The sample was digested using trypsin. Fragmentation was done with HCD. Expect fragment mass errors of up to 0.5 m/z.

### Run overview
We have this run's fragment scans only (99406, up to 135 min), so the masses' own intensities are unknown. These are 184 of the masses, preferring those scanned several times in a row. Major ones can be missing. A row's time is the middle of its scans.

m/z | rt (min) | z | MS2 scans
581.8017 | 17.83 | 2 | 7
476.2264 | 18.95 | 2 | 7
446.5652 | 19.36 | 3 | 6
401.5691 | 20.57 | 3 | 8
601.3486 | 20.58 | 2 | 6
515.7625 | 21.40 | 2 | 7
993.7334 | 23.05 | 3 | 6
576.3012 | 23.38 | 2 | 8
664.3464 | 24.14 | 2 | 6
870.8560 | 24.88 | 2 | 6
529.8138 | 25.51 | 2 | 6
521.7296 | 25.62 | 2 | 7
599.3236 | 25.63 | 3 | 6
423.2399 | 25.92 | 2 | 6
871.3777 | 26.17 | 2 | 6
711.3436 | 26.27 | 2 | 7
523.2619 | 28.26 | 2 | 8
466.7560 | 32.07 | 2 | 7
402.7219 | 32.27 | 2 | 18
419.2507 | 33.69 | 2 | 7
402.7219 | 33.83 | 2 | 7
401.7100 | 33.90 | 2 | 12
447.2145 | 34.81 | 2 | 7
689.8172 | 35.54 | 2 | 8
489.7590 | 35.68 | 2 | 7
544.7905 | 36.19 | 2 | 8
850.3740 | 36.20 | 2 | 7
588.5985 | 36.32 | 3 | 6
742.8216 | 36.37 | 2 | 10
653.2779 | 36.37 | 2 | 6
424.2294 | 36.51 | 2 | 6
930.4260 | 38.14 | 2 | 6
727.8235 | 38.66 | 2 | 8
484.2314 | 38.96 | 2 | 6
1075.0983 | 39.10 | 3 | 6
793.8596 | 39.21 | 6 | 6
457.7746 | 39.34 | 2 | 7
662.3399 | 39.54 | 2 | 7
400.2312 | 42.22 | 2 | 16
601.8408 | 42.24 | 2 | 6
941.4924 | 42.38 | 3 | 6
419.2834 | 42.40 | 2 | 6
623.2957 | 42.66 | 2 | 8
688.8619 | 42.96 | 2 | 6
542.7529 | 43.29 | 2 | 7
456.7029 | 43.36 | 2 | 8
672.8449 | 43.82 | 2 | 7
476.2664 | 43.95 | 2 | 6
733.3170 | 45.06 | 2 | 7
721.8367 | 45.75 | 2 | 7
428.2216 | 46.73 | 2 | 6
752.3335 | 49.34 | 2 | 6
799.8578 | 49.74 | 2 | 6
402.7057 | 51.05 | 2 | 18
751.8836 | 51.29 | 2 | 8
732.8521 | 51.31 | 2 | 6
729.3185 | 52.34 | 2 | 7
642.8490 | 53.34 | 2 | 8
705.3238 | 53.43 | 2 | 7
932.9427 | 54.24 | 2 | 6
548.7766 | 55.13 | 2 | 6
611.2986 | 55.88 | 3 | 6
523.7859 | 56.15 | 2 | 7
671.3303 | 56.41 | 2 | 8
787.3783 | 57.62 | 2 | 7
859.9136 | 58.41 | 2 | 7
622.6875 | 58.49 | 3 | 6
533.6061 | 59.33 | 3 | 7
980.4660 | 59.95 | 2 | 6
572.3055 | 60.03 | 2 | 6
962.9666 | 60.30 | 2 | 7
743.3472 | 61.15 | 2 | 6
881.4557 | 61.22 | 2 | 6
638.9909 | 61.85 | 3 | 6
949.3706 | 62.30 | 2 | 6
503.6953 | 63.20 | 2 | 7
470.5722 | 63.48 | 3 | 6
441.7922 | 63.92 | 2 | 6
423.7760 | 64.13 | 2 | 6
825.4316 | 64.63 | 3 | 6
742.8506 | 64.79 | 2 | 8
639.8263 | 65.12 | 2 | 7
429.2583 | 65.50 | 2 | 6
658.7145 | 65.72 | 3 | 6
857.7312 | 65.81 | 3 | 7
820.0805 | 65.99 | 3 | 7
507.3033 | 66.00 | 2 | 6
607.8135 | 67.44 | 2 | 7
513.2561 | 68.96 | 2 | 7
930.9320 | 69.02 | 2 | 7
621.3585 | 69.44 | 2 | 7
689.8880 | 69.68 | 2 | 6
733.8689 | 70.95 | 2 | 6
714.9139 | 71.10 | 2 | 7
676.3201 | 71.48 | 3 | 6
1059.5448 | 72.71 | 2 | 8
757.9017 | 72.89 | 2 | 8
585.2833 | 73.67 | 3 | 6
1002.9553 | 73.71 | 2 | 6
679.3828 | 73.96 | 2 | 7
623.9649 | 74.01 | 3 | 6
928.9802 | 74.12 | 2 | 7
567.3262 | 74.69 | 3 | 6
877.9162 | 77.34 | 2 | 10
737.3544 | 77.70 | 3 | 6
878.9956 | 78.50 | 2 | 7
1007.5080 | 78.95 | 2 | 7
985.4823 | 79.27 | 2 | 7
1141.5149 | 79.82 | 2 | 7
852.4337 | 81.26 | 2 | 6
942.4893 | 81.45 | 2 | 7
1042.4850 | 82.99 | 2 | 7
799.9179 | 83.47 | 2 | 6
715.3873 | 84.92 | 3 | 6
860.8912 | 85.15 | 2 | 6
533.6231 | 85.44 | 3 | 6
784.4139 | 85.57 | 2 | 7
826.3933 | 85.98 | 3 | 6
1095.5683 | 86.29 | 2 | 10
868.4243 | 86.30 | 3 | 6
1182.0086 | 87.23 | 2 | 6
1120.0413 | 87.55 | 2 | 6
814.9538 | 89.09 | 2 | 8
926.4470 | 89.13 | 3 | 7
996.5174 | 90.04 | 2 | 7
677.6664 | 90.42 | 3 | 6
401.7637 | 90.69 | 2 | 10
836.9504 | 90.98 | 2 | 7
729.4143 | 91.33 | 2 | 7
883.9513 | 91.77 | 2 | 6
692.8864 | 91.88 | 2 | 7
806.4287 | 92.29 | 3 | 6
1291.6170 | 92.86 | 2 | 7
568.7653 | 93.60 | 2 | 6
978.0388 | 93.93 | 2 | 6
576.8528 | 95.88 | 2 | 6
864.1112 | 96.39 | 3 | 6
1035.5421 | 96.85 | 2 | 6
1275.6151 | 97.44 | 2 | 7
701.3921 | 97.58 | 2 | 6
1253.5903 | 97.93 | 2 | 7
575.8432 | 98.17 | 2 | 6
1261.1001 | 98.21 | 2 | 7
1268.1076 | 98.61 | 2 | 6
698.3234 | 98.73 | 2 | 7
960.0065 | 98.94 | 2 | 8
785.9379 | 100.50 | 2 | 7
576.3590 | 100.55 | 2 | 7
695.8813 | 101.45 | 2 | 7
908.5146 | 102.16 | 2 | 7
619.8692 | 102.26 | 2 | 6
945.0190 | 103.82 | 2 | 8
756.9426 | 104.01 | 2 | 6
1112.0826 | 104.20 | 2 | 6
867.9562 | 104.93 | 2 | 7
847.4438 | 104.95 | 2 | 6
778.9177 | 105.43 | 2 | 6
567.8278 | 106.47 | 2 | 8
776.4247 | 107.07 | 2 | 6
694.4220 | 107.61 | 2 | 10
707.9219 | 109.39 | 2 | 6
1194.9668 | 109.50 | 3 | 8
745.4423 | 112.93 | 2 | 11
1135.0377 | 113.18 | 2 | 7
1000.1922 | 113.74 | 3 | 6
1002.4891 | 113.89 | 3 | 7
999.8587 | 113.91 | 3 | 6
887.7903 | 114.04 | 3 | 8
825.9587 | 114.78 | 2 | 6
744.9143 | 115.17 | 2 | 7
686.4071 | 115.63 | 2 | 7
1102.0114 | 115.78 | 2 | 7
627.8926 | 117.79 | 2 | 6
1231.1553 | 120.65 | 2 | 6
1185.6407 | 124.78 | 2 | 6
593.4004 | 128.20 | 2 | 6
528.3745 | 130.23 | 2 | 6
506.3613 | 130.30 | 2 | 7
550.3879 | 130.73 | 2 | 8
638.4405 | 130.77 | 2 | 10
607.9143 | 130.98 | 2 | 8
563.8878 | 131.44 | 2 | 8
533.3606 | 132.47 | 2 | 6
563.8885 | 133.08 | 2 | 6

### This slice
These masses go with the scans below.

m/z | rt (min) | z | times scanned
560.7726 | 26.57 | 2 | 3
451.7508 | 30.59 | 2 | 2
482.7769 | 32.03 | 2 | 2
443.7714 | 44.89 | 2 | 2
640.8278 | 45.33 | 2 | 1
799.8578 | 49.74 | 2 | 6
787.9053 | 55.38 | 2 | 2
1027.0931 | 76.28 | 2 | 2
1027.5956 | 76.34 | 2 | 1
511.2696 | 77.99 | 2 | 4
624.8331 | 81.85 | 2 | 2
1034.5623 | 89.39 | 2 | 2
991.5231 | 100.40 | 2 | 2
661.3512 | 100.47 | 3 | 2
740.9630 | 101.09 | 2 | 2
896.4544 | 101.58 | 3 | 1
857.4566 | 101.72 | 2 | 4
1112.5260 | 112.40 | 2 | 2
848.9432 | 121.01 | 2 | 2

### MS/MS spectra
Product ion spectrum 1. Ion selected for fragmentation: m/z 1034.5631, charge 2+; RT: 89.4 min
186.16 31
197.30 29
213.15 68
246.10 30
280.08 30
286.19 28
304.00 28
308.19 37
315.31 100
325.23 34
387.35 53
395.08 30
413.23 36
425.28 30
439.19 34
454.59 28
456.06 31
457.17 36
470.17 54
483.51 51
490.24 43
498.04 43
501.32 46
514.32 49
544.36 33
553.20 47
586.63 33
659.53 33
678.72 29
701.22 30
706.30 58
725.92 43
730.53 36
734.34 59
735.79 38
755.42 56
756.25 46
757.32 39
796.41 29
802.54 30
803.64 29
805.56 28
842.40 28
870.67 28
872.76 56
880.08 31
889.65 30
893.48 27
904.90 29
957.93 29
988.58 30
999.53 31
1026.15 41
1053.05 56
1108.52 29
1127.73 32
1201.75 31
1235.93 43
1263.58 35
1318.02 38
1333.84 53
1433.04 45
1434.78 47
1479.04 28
Interpreted peaks: y3 (439.19) | y4 (553.20) | y10 (1127.73) | b2 (213.15) | b4 (470.17)
Match: LVRTEKITTPAGTFNTYR
Confidence: more likely than not, 80%

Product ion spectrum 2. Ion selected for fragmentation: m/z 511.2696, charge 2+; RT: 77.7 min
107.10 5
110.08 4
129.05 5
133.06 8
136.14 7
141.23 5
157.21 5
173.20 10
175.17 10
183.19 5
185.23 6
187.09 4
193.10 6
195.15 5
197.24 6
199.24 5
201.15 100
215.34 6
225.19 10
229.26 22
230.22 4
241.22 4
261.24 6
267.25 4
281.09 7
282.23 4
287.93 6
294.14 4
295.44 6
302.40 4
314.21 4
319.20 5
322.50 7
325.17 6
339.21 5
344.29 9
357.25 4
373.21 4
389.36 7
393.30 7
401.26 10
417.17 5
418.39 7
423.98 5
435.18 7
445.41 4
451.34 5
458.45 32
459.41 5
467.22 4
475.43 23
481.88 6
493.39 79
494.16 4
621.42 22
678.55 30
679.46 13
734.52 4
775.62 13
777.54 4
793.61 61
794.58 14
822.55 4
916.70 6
Interpreted peaks: y1 (175.17) | y4 (458.45) | y6 (678.55) | y7 (793.61) | b2 (229.26) | b3 (344.29) | b4 (401.26) | b7 (734.52) | y1-H2O (157.21) | y7-H2O (775.62) | a2 (201.15) | b6 or y5 (621.42) | immonium Y (136.14) | y4 isotope (459.41) | y6 isotope (679.46) | y7 isotope (794.58)
Match: DLDGYGLLR
Confidence: almost certain, 99%

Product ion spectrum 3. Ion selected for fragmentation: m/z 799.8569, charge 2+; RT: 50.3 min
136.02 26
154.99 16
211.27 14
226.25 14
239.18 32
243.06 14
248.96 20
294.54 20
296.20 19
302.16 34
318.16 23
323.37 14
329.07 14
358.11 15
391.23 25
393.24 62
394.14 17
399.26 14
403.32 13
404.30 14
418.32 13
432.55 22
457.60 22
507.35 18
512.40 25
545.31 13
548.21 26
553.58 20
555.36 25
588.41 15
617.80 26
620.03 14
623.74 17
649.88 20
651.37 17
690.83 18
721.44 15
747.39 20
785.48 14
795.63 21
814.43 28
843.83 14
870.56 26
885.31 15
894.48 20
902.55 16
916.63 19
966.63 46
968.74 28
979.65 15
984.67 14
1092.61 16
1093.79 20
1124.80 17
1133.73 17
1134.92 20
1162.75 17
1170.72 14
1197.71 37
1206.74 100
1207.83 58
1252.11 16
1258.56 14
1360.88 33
Interpreted peaks: y2 (239.18) | y3 (296.20) | y4 (393.24) | y5 (507.35) | b5 (651.37) | b9 (979.65) | b10 (1092.61) | b11 (1206.74) | b13 (1360.88) | b11 isotope (1207.83)
Match: YDDTRPGSSINPGYG
Confidence: almost certain, 99%

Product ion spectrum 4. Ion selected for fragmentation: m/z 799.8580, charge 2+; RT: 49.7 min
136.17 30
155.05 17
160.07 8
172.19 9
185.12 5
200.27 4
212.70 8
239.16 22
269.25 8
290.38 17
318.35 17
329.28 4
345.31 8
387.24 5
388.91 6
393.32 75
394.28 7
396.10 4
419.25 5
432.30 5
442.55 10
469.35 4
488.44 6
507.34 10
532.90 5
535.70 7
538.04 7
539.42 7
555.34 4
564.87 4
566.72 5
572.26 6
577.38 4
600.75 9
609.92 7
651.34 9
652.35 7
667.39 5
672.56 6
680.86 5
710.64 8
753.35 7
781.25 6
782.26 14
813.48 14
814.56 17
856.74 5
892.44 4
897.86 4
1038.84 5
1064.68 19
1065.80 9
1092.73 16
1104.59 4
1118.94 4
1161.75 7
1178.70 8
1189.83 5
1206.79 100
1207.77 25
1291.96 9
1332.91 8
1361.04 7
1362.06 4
The same precursor as scan 3. Shared peaks include scan 3's b5, b10, b11, y2, y4 and y5.
Interpreted peaks: y2 (239.16) | y4 (393.32) | y5 (507.34) | y11 (1104.59) | b5 (651.34) | b8 (892.44) | b10 (1092.73) | b11 (1206.79) | a10 (1064.68) | a11 (1178.70) | b11 isotope (1207.77)
Match: YDDTRPGSSINPGYG
Confidence: almost certain, 99%

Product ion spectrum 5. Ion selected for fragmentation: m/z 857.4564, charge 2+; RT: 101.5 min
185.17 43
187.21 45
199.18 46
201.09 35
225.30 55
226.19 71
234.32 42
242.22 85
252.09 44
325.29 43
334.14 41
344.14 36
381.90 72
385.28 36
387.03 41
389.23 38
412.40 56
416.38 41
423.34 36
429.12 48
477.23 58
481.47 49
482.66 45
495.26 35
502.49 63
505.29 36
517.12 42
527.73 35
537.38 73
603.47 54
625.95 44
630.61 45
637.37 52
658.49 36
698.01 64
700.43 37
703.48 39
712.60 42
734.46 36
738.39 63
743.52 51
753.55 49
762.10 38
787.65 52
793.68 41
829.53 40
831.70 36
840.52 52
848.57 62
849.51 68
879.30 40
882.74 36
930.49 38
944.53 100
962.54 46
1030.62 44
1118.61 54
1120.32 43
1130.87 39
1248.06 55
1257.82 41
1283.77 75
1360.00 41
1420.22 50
Interpreted peaks: y4 (502.49) | y7 (831.70) | y7^2 (416.38) | y8 (944.53) | y9 (1130.87) | y12 (1360.00) | y14^2 (793.68) | b2 (242.22) | b4 (412.40) | y2-H2O (226.19) | precursor-H2O^2 (848.57)
Match: QIIGTAWIESIEEPK
Confidence: highly likely, 95%

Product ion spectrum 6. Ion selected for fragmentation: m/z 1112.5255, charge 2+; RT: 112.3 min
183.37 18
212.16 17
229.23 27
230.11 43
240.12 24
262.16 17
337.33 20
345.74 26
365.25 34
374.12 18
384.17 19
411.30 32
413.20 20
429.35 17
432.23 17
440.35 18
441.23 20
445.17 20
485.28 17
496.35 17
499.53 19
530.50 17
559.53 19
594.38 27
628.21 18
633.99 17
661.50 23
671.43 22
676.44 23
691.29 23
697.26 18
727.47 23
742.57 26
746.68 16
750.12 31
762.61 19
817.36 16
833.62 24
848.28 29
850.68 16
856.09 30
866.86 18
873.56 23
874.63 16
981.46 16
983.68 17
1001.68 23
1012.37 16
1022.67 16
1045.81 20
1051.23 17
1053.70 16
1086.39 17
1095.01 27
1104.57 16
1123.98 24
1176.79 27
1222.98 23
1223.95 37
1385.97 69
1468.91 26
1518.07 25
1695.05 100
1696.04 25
Interpreted peaks: y2 (262.16) | y6 (661.50) | y8 (873.56) | y10 (1045.81) | y11 (1176.79) | y13 (1468.91) | y15 (1695.05) | y15^2 (848.28) | b2 (229.23) | b4 (429.35) | b5 (530.50) | b4-H2O (411.30) | y8 isotope (874.63) | y15 isotope (1696.04)
Match: VEVTTPEEYMGDVIGDLNSR
Confidence: highly likely, 90%

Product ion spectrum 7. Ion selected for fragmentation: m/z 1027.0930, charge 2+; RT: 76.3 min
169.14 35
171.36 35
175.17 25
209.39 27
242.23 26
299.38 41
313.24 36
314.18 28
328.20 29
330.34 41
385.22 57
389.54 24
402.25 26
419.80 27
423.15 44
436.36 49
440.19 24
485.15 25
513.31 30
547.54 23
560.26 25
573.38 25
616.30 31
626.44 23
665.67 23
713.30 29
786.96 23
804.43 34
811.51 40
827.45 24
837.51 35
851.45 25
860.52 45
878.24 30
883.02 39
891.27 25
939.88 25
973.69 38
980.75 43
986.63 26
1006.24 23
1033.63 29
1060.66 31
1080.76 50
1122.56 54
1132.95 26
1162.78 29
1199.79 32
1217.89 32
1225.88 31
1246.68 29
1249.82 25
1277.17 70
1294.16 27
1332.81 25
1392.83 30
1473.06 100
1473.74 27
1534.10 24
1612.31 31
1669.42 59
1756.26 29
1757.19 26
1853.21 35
Interpreted peaks: y1 (175.17) | y9 (837.51) | y12 (1080.76) | y14 (1277.17) | y16 (1473.06) | y18 (1669.42) | y20 (1853.21) | b4 (385.22) | b10 (973.69) | y13-NH3 (1162.78)
Match: TVIAPVPVPVAATPAAPAAPSR
Confidence: highly likely, 90%

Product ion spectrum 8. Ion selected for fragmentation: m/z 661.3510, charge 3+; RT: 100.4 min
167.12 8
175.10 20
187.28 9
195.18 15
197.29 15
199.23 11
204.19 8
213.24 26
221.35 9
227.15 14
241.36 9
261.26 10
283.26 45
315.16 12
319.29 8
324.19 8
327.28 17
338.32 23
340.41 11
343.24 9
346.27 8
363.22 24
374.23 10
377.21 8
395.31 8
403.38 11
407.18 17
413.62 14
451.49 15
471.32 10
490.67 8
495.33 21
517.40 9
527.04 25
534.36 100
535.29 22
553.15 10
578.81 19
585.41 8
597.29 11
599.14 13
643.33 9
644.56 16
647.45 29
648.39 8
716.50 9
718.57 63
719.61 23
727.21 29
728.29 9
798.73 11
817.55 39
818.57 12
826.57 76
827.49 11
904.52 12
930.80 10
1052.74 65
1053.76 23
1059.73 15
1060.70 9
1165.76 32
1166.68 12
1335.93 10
Interpreted peaks: y1 (175.10) | y4 (534.36) | y5 (647.45) | y5^2 (324.19) | y6 (718.57) | y7 (817.55) | y8 (930.80) | y9 (1059.73) | y10^2 (578.81) | b3 (338.32) | b7 (826.57) | b9 (1052.74) | b9^2 (527.04) | b10 (1165.76) | b12 (1335.93) | b16^2 (904.52) | y4-NH3 (517.40) | y4 isotope (535.29) | y5 isotope (648.39) | y6 isotope (719.61) | y7 isotope (818.57) | b7 isotope (827.49) | b9 isotope (1053.76) | y9 isotope (1060.70) | b10 isotope (1166.68)
Match: SLHPYEVPEIVALPFDR
Confidence: almost certain, 99%

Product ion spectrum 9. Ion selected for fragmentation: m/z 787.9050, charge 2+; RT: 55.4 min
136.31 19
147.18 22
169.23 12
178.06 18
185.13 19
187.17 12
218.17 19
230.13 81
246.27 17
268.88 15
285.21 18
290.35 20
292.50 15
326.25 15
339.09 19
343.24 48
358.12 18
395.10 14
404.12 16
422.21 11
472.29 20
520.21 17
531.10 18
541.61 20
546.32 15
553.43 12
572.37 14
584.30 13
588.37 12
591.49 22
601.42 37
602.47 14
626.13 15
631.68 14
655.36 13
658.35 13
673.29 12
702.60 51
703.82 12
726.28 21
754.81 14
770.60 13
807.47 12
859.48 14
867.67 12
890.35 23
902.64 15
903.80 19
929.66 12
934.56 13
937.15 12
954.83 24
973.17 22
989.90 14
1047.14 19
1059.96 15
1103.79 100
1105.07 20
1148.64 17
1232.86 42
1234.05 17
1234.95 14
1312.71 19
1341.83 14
Interpreted peaks: y1 (147.18) | y2 (246.27) | y5 (601.42) | y6 (702.60) | y8 (902.64) | y11 (1103.79) | y12 (1232.86) | b2 (230.13) | b3 (343.24) | b4 (472.29) | b7 (673.29) | b3-NH3 (326.25) | b7-H2O (655.36) | b13-NH3 (1312.71) | y5 isotope (602.47) | y12 isotope (1234.05)
Match: NDLEGGSSITQQVVK
Confidence: almost certain, 99%

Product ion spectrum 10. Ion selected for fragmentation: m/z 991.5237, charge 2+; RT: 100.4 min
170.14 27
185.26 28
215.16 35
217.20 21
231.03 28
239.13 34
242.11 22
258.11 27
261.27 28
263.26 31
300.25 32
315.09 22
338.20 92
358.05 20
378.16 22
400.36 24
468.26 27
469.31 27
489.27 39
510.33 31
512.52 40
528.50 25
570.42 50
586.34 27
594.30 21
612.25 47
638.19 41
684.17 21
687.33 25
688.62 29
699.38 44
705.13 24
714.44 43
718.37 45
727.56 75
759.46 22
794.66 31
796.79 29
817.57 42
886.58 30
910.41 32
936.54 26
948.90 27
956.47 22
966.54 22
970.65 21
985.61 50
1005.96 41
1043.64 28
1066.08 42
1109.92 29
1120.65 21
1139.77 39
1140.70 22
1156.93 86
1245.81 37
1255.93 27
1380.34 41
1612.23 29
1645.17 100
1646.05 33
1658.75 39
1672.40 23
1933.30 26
Same neutral mass as scan 8, at another charge and at about the same time. Recurring here: that scan's b3, y6 and y7.
Interpreted peaks: y6 (718.37) | y7 (817.57) | y10 (1156.93) | y11 (1255.93) | y14 (1645.17) | b3 (338.20) | b6 (727.56) | y12-H2O^2 (684.17) | y14 isotope (1646.05)
Match: SLHPYEVPEIVALPFDR
Confidence: highly likely, 90%

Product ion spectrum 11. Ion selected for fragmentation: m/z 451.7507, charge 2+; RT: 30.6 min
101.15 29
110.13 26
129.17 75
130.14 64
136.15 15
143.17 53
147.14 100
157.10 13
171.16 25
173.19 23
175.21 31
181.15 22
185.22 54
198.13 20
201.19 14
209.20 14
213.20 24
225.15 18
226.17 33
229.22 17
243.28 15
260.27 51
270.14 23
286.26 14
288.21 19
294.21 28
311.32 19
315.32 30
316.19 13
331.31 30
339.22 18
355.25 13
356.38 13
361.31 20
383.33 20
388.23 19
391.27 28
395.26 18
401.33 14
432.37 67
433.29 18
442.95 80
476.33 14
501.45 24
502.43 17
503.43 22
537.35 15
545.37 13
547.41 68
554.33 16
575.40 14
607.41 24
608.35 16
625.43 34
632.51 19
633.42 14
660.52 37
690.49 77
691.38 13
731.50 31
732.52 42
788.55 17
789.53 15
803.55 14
Interpreted peaks: y1 (147.14) | y2 (260.27) | y3 (331.31) | y4 (432.37) | y5 (547.41) | y6 (660.52) | y1-H2O (129.17) | b2-H2O (225.15) | b2-NH3 (226.17) | b3-NH3 (339.22) | b5-H2O (554.33) | a1 (101.15) | y2-NH3 or b2 (243.28) | precursor-H2O^2 (442.95) | y4 isotope (433.29)
Match: QNLDTAIK
Confidence: almost certain, 98%

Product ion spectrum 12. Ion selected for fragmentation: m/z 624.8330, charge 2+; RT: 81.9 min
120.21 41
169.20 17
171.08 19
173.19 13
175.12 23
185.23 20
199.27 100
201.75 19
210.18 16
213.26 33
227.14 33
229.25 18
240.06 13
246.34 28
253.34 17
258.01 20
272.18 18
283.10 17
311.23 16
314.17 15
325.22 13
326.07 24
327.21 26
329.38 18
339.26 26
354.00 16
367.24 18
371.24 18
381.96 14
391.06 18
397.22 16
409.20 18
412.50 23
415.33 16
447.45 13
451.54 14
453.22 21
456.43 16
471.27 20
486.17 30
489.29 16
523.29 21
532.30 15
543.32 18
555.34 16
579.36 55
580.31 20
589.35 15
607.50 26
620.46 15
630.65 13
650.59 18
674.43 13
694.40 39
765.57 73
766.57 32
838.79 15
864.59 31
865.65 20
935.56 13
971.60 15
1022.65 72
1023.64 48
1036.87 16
Interpreted peaks: y1 (175.12) | y2 (246.34) | y5 (579.36) | y6 (694.40) | y7 (765.57) | y8 (864.59) | y9 (935.56) | y10 (1022.65) | b2 (227.14) | b3 (314.17) | b6 (555.34) | y2-NH3 (229.25) | b4-H2O (367.24) | a2 (199.27) | a5 (456.43) | immonium F (120.21) | y5 isotope (580.31) | y7 isotope (766.57) | y8 isotope (865.65) | y10 isotope (1023.64)
Match: LLSAVADAFDAR
Confidence: almost certain, 99%

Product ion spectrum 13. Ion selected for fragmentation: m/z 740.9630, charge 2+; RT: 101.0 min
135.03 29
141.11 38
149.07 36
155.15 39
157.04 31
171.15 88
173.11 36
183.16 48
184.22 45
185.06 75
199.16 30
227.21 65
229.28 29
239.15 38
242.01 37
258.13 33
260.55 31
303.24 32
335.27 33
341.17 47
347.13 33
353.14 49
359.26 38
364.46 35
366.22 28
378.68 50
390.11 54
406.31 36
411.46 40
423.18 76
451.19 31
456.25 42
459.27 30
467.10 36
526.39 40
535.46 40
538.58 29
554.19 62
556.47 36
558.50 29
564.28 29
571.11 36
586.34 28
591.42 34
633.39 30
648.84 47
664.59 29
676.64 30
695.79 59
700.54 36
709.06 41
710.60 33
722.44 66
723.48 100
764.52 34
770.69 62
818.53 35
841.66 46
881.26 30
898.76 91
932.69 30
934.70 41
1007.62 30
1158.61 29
Interpreted peaks: y8 (770.69) | y9 (841.66) | y10 (898.76) | b2 (199.16) | y2-NH3 (229.28) | a2 (171.15)
Match: VVLTGLGAGLIAVAAR
Confidence: highly likely, 90%

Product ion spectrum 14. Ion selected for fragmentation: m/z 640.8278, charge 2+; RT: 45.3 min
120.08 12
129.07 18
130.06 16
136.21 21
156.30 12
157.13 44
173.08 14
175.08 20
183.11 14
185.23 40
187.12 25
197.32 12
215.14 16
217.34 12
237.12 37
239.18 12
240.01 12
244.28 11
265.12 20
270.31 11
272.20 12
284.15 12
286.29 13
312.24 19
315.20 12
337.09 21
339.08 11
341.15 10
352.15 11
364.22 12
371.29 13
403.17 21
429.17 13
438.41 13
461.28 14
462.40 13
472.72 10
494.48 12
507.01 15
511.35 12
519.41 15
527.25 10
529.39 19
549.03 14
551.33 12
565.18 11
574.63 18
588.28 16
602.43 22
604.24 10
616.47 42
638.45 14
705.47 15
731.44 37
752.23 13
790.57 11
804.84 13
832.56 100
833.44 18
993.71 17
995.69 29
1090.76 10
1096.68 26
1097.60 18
Interpreted peaks: y1 (175.08) | y2 (272.20) | y3 (371.29) | y5 (529.39) | y6 (616.47) | y7 (731.44) | y8 (832.56) | y9 (995.69) | y10 (1096.68) | y10^2 (549.03) | b2 (185.23) | b3 (286.29) | y5-H2O (511.35) | a2 or y1-H2O (157.13) | immonium Y (136.21) | y8 isotope (833.44) | y10 isotope (1097.60)
Match: ALTYTDSGTVPR
Confidence: almost certain, 99%

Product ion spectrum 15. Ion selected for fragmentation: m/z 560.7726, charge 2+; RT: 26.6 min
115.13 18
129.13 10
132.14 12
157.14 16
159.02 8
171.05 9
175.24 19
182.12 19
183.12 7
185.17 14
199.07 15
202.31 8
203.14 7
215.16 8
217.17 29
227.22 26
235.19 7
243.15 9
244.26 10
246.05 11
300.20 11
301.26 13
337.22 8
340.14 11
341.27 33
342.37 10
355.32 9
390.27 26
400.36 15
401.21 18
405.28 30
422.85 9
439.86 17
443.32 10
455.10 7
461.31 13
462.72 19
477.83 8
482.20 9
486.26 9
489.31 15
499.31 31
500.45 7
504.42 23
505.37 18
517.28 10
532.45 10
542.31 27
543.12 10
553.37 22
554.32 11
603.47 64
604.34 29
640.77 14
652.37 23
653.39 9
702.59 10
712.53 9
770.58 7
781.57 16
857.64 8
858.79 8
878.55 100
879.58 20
Interpreted peaks: y1 (175.24) | y4 (390.27) | y5 (553.37) | y6 (652.37) | y7 (781.57) | y8 (878.55) | y8^2 (439.86) | y10^2 (532.45) | b2 (115.13) | b3 (243.15) | b4 (340.14) | b8-H2O (770.58) | b9-H2O (857.64) | a3 (215.16) | y5 isotope (554.32) | y6 isotope (653.39) | y8 isotope (879.58)
Match: GGQPEVYGSAR
Confidence: almost certain, 99%

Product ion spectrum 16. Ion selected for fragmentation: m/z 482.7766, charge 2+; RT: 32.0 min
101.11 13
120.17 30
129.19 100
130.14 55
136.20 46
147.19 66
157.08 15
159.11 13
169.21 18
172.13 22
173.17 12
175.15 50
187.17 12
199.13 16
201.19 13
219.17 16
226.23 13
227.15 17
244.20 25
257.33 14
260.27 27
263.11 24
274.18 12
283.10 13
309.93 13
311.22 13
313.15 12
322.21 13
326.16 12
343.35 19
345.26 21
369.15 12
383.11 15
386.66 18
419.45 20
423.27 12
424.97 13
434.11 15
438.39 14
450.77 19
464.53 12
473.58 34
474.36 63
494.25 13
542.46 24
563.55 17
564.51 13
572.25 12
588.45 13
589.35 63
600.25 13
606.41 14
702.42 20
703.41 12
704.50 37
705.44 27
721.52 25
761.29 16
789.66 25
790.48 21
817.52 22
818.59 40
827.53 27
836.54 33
Interpreted peaks: y1 (147.19) | y2 (260.27) | y3 (423.27) | y4 (494.25) | y6 (721.52) | y7 (836.54) | b2 (244.20) | b3 (343.35) | b5 (542.46) | b7 (818.59) | y1-H2O (129.19) | y6-NH3 (704.50) | b2-H2O (226.23) | b2-NH3 (227.15) | b3-NH3 (326.16) | a1 (101.11) | precursor-H2O^2 (473.58) | immonium Y (136.20)
Match: KDVQAYLK
Confidence: almost certain, 99%

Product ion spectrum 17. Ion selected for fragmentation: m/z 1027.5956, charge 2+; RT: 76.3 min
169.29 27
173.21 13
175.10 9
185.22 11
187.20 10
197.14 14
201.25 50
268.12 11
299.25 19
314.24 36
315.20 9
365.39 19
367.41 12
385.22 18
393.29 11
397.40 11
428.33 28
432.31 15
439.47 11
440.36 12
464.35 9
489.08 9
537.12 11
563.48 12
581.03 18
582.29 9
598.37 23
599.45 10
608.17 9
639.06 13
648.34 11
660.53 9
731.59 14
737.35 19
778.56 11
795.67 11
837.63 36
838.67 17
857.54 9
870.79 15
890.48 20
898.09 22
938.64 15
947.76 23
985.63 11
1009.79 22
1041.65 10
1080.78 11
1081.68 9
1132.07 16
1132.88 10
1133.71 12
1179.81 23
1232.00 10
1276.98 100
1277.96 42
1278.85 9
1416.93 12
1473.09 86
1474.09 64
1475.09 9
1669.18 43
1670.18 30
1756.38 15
Interpreted peaks: y1 (175.10) | y6 (598.37) | y9 (837.63) | y10 (938.64) | y11 (1009.79) | y12 (1080.78) | y13 (1179.81) | y14 (1276.98) | y14^2 (639.06) | y16 (1473.09) | y16^2 (737.35) | y18 (1669.18) | y19^2 (870.79) | b2 (201.25) | b3 (314.24) | b4 (385.22) | b4-H2O (367.41) | b5-H2O (464.35) | b6-H2O (563.48) | b7-H2O (660.53) | a2 (173.21) | y6 isotope (599.45) | y9 isotope (838.67) | y12 isotope (1081.68) | y14 isotope (1277.96) | y16 isotope (1474.09) | y18 isotope (1670.18)
Match: TVIAPVPVPVAATPAAPAAPSR with an M+1 precursor
Confidence: almost certain, 99%

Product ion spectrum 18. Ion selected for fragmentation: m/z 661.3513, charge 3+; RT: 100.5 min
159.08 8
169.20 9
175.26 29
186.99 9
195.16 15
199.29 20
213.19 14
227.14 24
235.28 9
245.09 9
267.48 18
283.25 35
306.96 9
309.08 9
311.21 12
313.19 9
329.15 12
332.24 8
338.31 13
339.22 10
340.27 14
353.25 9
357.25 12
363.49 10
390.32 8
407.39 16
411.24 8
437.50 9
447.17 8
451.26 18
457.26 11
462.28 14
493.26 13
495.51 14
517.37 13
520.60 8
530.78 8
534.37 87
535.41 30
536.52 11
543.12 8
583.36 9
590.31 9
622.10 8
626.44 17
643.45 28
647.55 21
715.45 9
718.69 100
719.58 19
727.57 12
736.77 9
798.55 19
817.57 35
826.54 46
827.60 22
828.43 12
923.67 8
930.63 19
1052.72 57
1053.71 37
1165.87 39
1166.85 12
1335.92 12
The same neutral mass as scan 10, in a different charge state and at about the same time. Shared peaks include that scan's b3, b6, y6 and y7.
Interpreted peaks: y1 (175.26) | y4 (534.37) | y5 (647.55) | y6 (718.69) | y7 (817.57) | y8 (930.63) | y9^2 (530.78) | b3 (338.31) | b6 (727.57) | b7 (826.54) | b8 (923.67) | b8^2 (462.28) | b9 (1052.72) | b10 (1165.87) | b10^2 (583.36) | b12 (1335.92) | y4-NH3 (517.37) | a4 (407.39) | a7 (798.55) | y4 isotope (535.41) | y6 isotope (719.58) | b7 isotope (827.60) | b9 isotope (1053.71) | b10 isotope (1166.85)
Match: SLHPYEVPEIVALPFDR
Confidence: almost certain, 99%

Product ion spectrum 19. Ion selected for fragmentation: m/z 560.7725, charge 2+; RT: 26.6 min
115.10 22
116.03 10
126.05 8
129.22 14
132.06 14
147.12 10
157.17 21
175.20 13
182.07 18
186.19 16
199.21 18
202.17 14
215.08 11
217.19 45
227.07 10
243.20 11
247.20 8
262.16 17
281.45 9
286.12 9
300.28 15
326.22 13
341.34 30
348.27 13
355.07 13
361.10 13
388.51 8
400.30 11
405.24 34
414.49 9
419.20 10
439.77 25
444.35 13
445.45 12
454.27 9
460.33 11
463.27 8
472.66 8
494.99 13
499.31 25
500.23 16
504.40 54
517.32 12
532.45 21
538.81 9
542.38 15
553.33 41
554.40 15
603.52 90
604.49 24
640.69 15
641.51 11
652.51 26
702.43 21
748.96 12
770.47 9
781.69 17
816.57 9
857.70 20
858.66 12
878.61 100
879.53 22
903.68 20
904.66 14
The same precursor as scan 15 and at about the same time. Shared peaks include scan 15's b2, b3, y1, y5, y6, y7, y8 and y10^2.
Interpreted peaks: y1 (175.20) | y5 (553.33) | y6 (652.51) | y7 (781.69) | y8 (878.61) | y10^2 (532.45) | b2 (115.10) | b3 (243.20) | y1-H2O (157.17) | b8-H2O (770.47) | y5 isotope (554.40) | y8 isotope (879.53)
Match: GGQPEVYGSAR
Confidence: almost certain, 99%

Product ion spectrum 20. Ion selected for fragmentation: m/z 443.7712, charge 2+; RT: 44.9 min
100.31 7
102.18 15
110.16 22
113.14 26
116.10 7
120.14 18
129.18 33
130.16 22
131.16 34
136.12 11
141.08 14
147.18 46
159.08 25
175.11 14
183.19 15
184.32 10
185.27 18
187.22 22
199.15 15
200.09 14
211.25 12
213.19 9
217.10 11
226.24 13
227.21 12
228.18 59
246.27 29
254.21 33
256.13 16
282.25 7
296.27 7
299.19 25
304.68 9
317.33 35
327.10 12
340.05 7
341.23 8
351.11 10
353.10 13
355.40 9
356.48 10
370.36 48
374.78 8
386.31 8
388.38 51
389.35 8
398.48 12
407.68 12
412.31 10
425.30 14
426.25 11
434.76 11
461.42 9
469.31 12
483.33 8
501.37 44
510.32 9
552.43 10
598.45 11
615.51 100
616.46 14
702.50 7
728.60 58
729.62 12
Interpreted peaks: y1 (147.18) | y2 (246.27) | y3 (317.33) | y4 (388.38) | y5 (501.37) | y6 (615.51) | y7 (728.60) | b2 (159.08) | b4 (386.31) | y1-H2O (129.18) | y2-H2O (228.18) | y6-NH3 (598.45) | b2-H2O (141.08) | b3-H2O (254.21) | b6-H2O (552.43) | a2 (131.16) | precursor-H2O^2 (434.76) | y4 isotope (389.35) | y6 isotope (616.46) | y7 isotope (729.62)
Match: GTLNIAAVK
Confidence: almost certain, 99%

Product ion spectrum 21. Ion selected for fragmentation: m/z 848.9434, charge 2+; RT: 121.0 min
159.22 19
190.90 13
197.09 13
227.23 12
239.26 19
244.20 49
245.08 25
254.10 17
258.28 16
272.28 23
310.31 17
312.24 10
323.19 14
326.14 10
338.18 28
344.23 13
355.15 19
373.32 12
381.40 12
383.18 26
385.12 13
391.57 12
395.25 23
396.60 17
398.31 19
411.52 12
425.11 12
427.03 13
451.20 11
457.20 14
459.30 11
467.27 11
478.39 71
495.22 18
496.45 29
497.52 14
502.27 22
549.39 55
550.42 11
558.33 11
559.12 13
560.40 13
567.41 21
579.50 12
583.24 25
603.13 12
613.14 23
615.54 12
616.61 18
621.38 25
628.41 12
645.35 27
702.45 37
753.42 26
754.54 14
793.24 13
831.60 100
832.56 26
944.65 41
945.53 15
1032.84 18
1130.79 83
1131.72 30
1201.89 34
Against scan 5, the neutral mass is about 17.03 Da lighter. Recurring here: that scan's y4, y7, y8 and y9. Shifted by that mass: that scan's b4 to 395.25.
Interpreted peaks: y2 (244.20) | y3 (373.32) | y4 (502.27) | y5 (615.54) | y6 (702.45) | y7 (831.60) | y8 (944.65) | y9 (1130.79) | y10 (1201.89) | b3 (338.18) | b4 (395.25) | b5 (496.45) | b6 (567.41) | b7 (753.42) | y2-NH3 (227.23) | b5-H2O (478.39) | b6-H2O (549.39) | a2 (197.09) | a3 (310.31) | immonium W (159.22) | b7 isotope (754.54) | y7 isotope (832.56) | y8 isotope (945.53) | y9 isotope (1131.72)
Match: [-17.0265]-QIIGTAWIESIEEPK
Confidence: almost certain, 99%

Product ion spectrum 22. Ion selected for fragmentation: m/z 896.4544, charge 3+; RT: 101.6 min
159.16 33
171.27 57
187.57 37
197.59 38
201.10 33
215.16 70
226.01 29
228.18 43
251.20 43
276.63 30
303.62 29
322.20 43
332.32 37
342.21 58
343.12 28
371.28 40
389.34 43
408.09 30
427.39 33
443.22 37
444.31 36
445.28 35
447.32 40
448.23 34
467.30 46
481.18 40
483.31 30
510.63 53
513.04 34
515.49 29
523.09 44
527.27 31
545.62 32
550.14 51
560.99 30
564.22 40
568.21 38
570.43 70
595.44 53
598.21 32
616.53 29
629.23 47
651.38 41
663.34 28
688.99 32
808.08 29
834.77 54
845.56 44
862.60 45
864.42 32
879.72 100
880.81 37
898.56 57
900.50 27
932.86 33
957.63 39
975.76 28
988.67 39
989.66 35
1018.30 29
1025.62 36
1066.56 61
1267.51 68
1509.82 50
Interpreted peaks: -
Match: unknown

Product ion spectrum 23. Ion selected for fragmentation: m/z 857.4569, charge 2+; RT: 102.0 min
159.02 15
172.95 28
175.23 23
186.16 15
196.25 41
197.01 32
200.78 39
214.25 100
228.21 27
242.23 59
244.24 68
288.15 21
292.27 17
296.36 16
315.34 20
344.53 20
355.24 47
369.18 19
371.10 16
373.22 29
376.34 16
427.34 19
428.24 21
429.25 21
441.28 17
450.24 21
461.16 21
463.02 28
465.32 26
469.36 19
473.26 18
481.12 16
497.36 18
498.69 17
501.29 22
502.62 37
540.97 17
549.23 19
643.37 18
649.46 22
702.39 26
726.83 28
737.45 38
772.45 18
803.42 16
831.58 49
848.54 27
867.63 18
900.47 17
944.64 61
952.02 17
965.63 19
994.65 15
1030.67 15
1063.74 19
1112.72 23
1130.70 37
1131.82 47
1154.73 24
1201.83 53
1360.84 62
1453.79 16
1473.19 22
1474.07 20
Same precursor as scan 5. Recurring here: that scan's b2, y4, y7, y8 and y9.
Interpreted peaks: y2 (244.24) | y3 (373.22) | y4 (502.62) | y6 (702.39) | y7 (831.58) | y8 (944.64) | y9 (1130.70) | y10 (1201.83) | b2 (242.23) | b3 (355.24) | y9-H2O (1112.72) | b9-H2O (994.65) | b13-NH3 (1453.79) | a2 (214.25) | precursor-H2O^2 (848.54) | immonium W (159.02)
Match: QIIGTAWIESIEEPK
Confidence: almost certain, 98%

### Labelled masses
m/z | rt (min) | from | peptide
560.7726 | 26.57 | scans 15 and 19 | GGQPEVYGSAR
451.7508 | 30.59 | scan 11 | QNLDTAIK
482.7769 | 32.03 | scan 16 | KDVQAYLK
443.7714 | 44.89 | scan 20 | GTLNIAAVK
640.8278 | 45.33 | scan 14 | ALTYTDSGTVPR
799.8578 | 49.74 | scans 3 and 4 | YDDTRPGSSINPGYG
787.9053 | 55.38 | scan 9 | NDLEGGSSITQQVVK
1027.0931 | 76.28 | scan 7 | TVIAPVPVPVAATPAAPAAPSR
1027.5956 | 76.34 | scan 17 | TVIAPVPVPVAATPAAPAAPSR with an M+1 precursor
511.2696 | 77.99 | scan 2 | DLDGYGLLR
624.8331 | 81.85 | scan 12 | LLSAVADAFDAR
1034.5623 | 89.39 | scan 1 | LVRTEKITTPAGTFNTYR (uncertain)
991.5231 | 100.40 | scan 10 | SLHPYEVPEIVALPFDR
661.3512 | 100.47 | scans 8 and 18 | SLHPYEVPEIVALPFDR
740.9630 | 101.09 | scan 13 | VVLTGLGAGLIAVAAR
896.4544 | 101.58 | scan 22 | unknown
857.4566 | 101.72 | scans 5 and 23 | QIIGTAWIESIEEPK
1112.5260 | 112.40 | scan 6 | VEVTTPEEYMGDVIGDLNSR
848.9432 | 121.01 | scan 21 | [-17.0265]-QIIGTAWIESIEEPK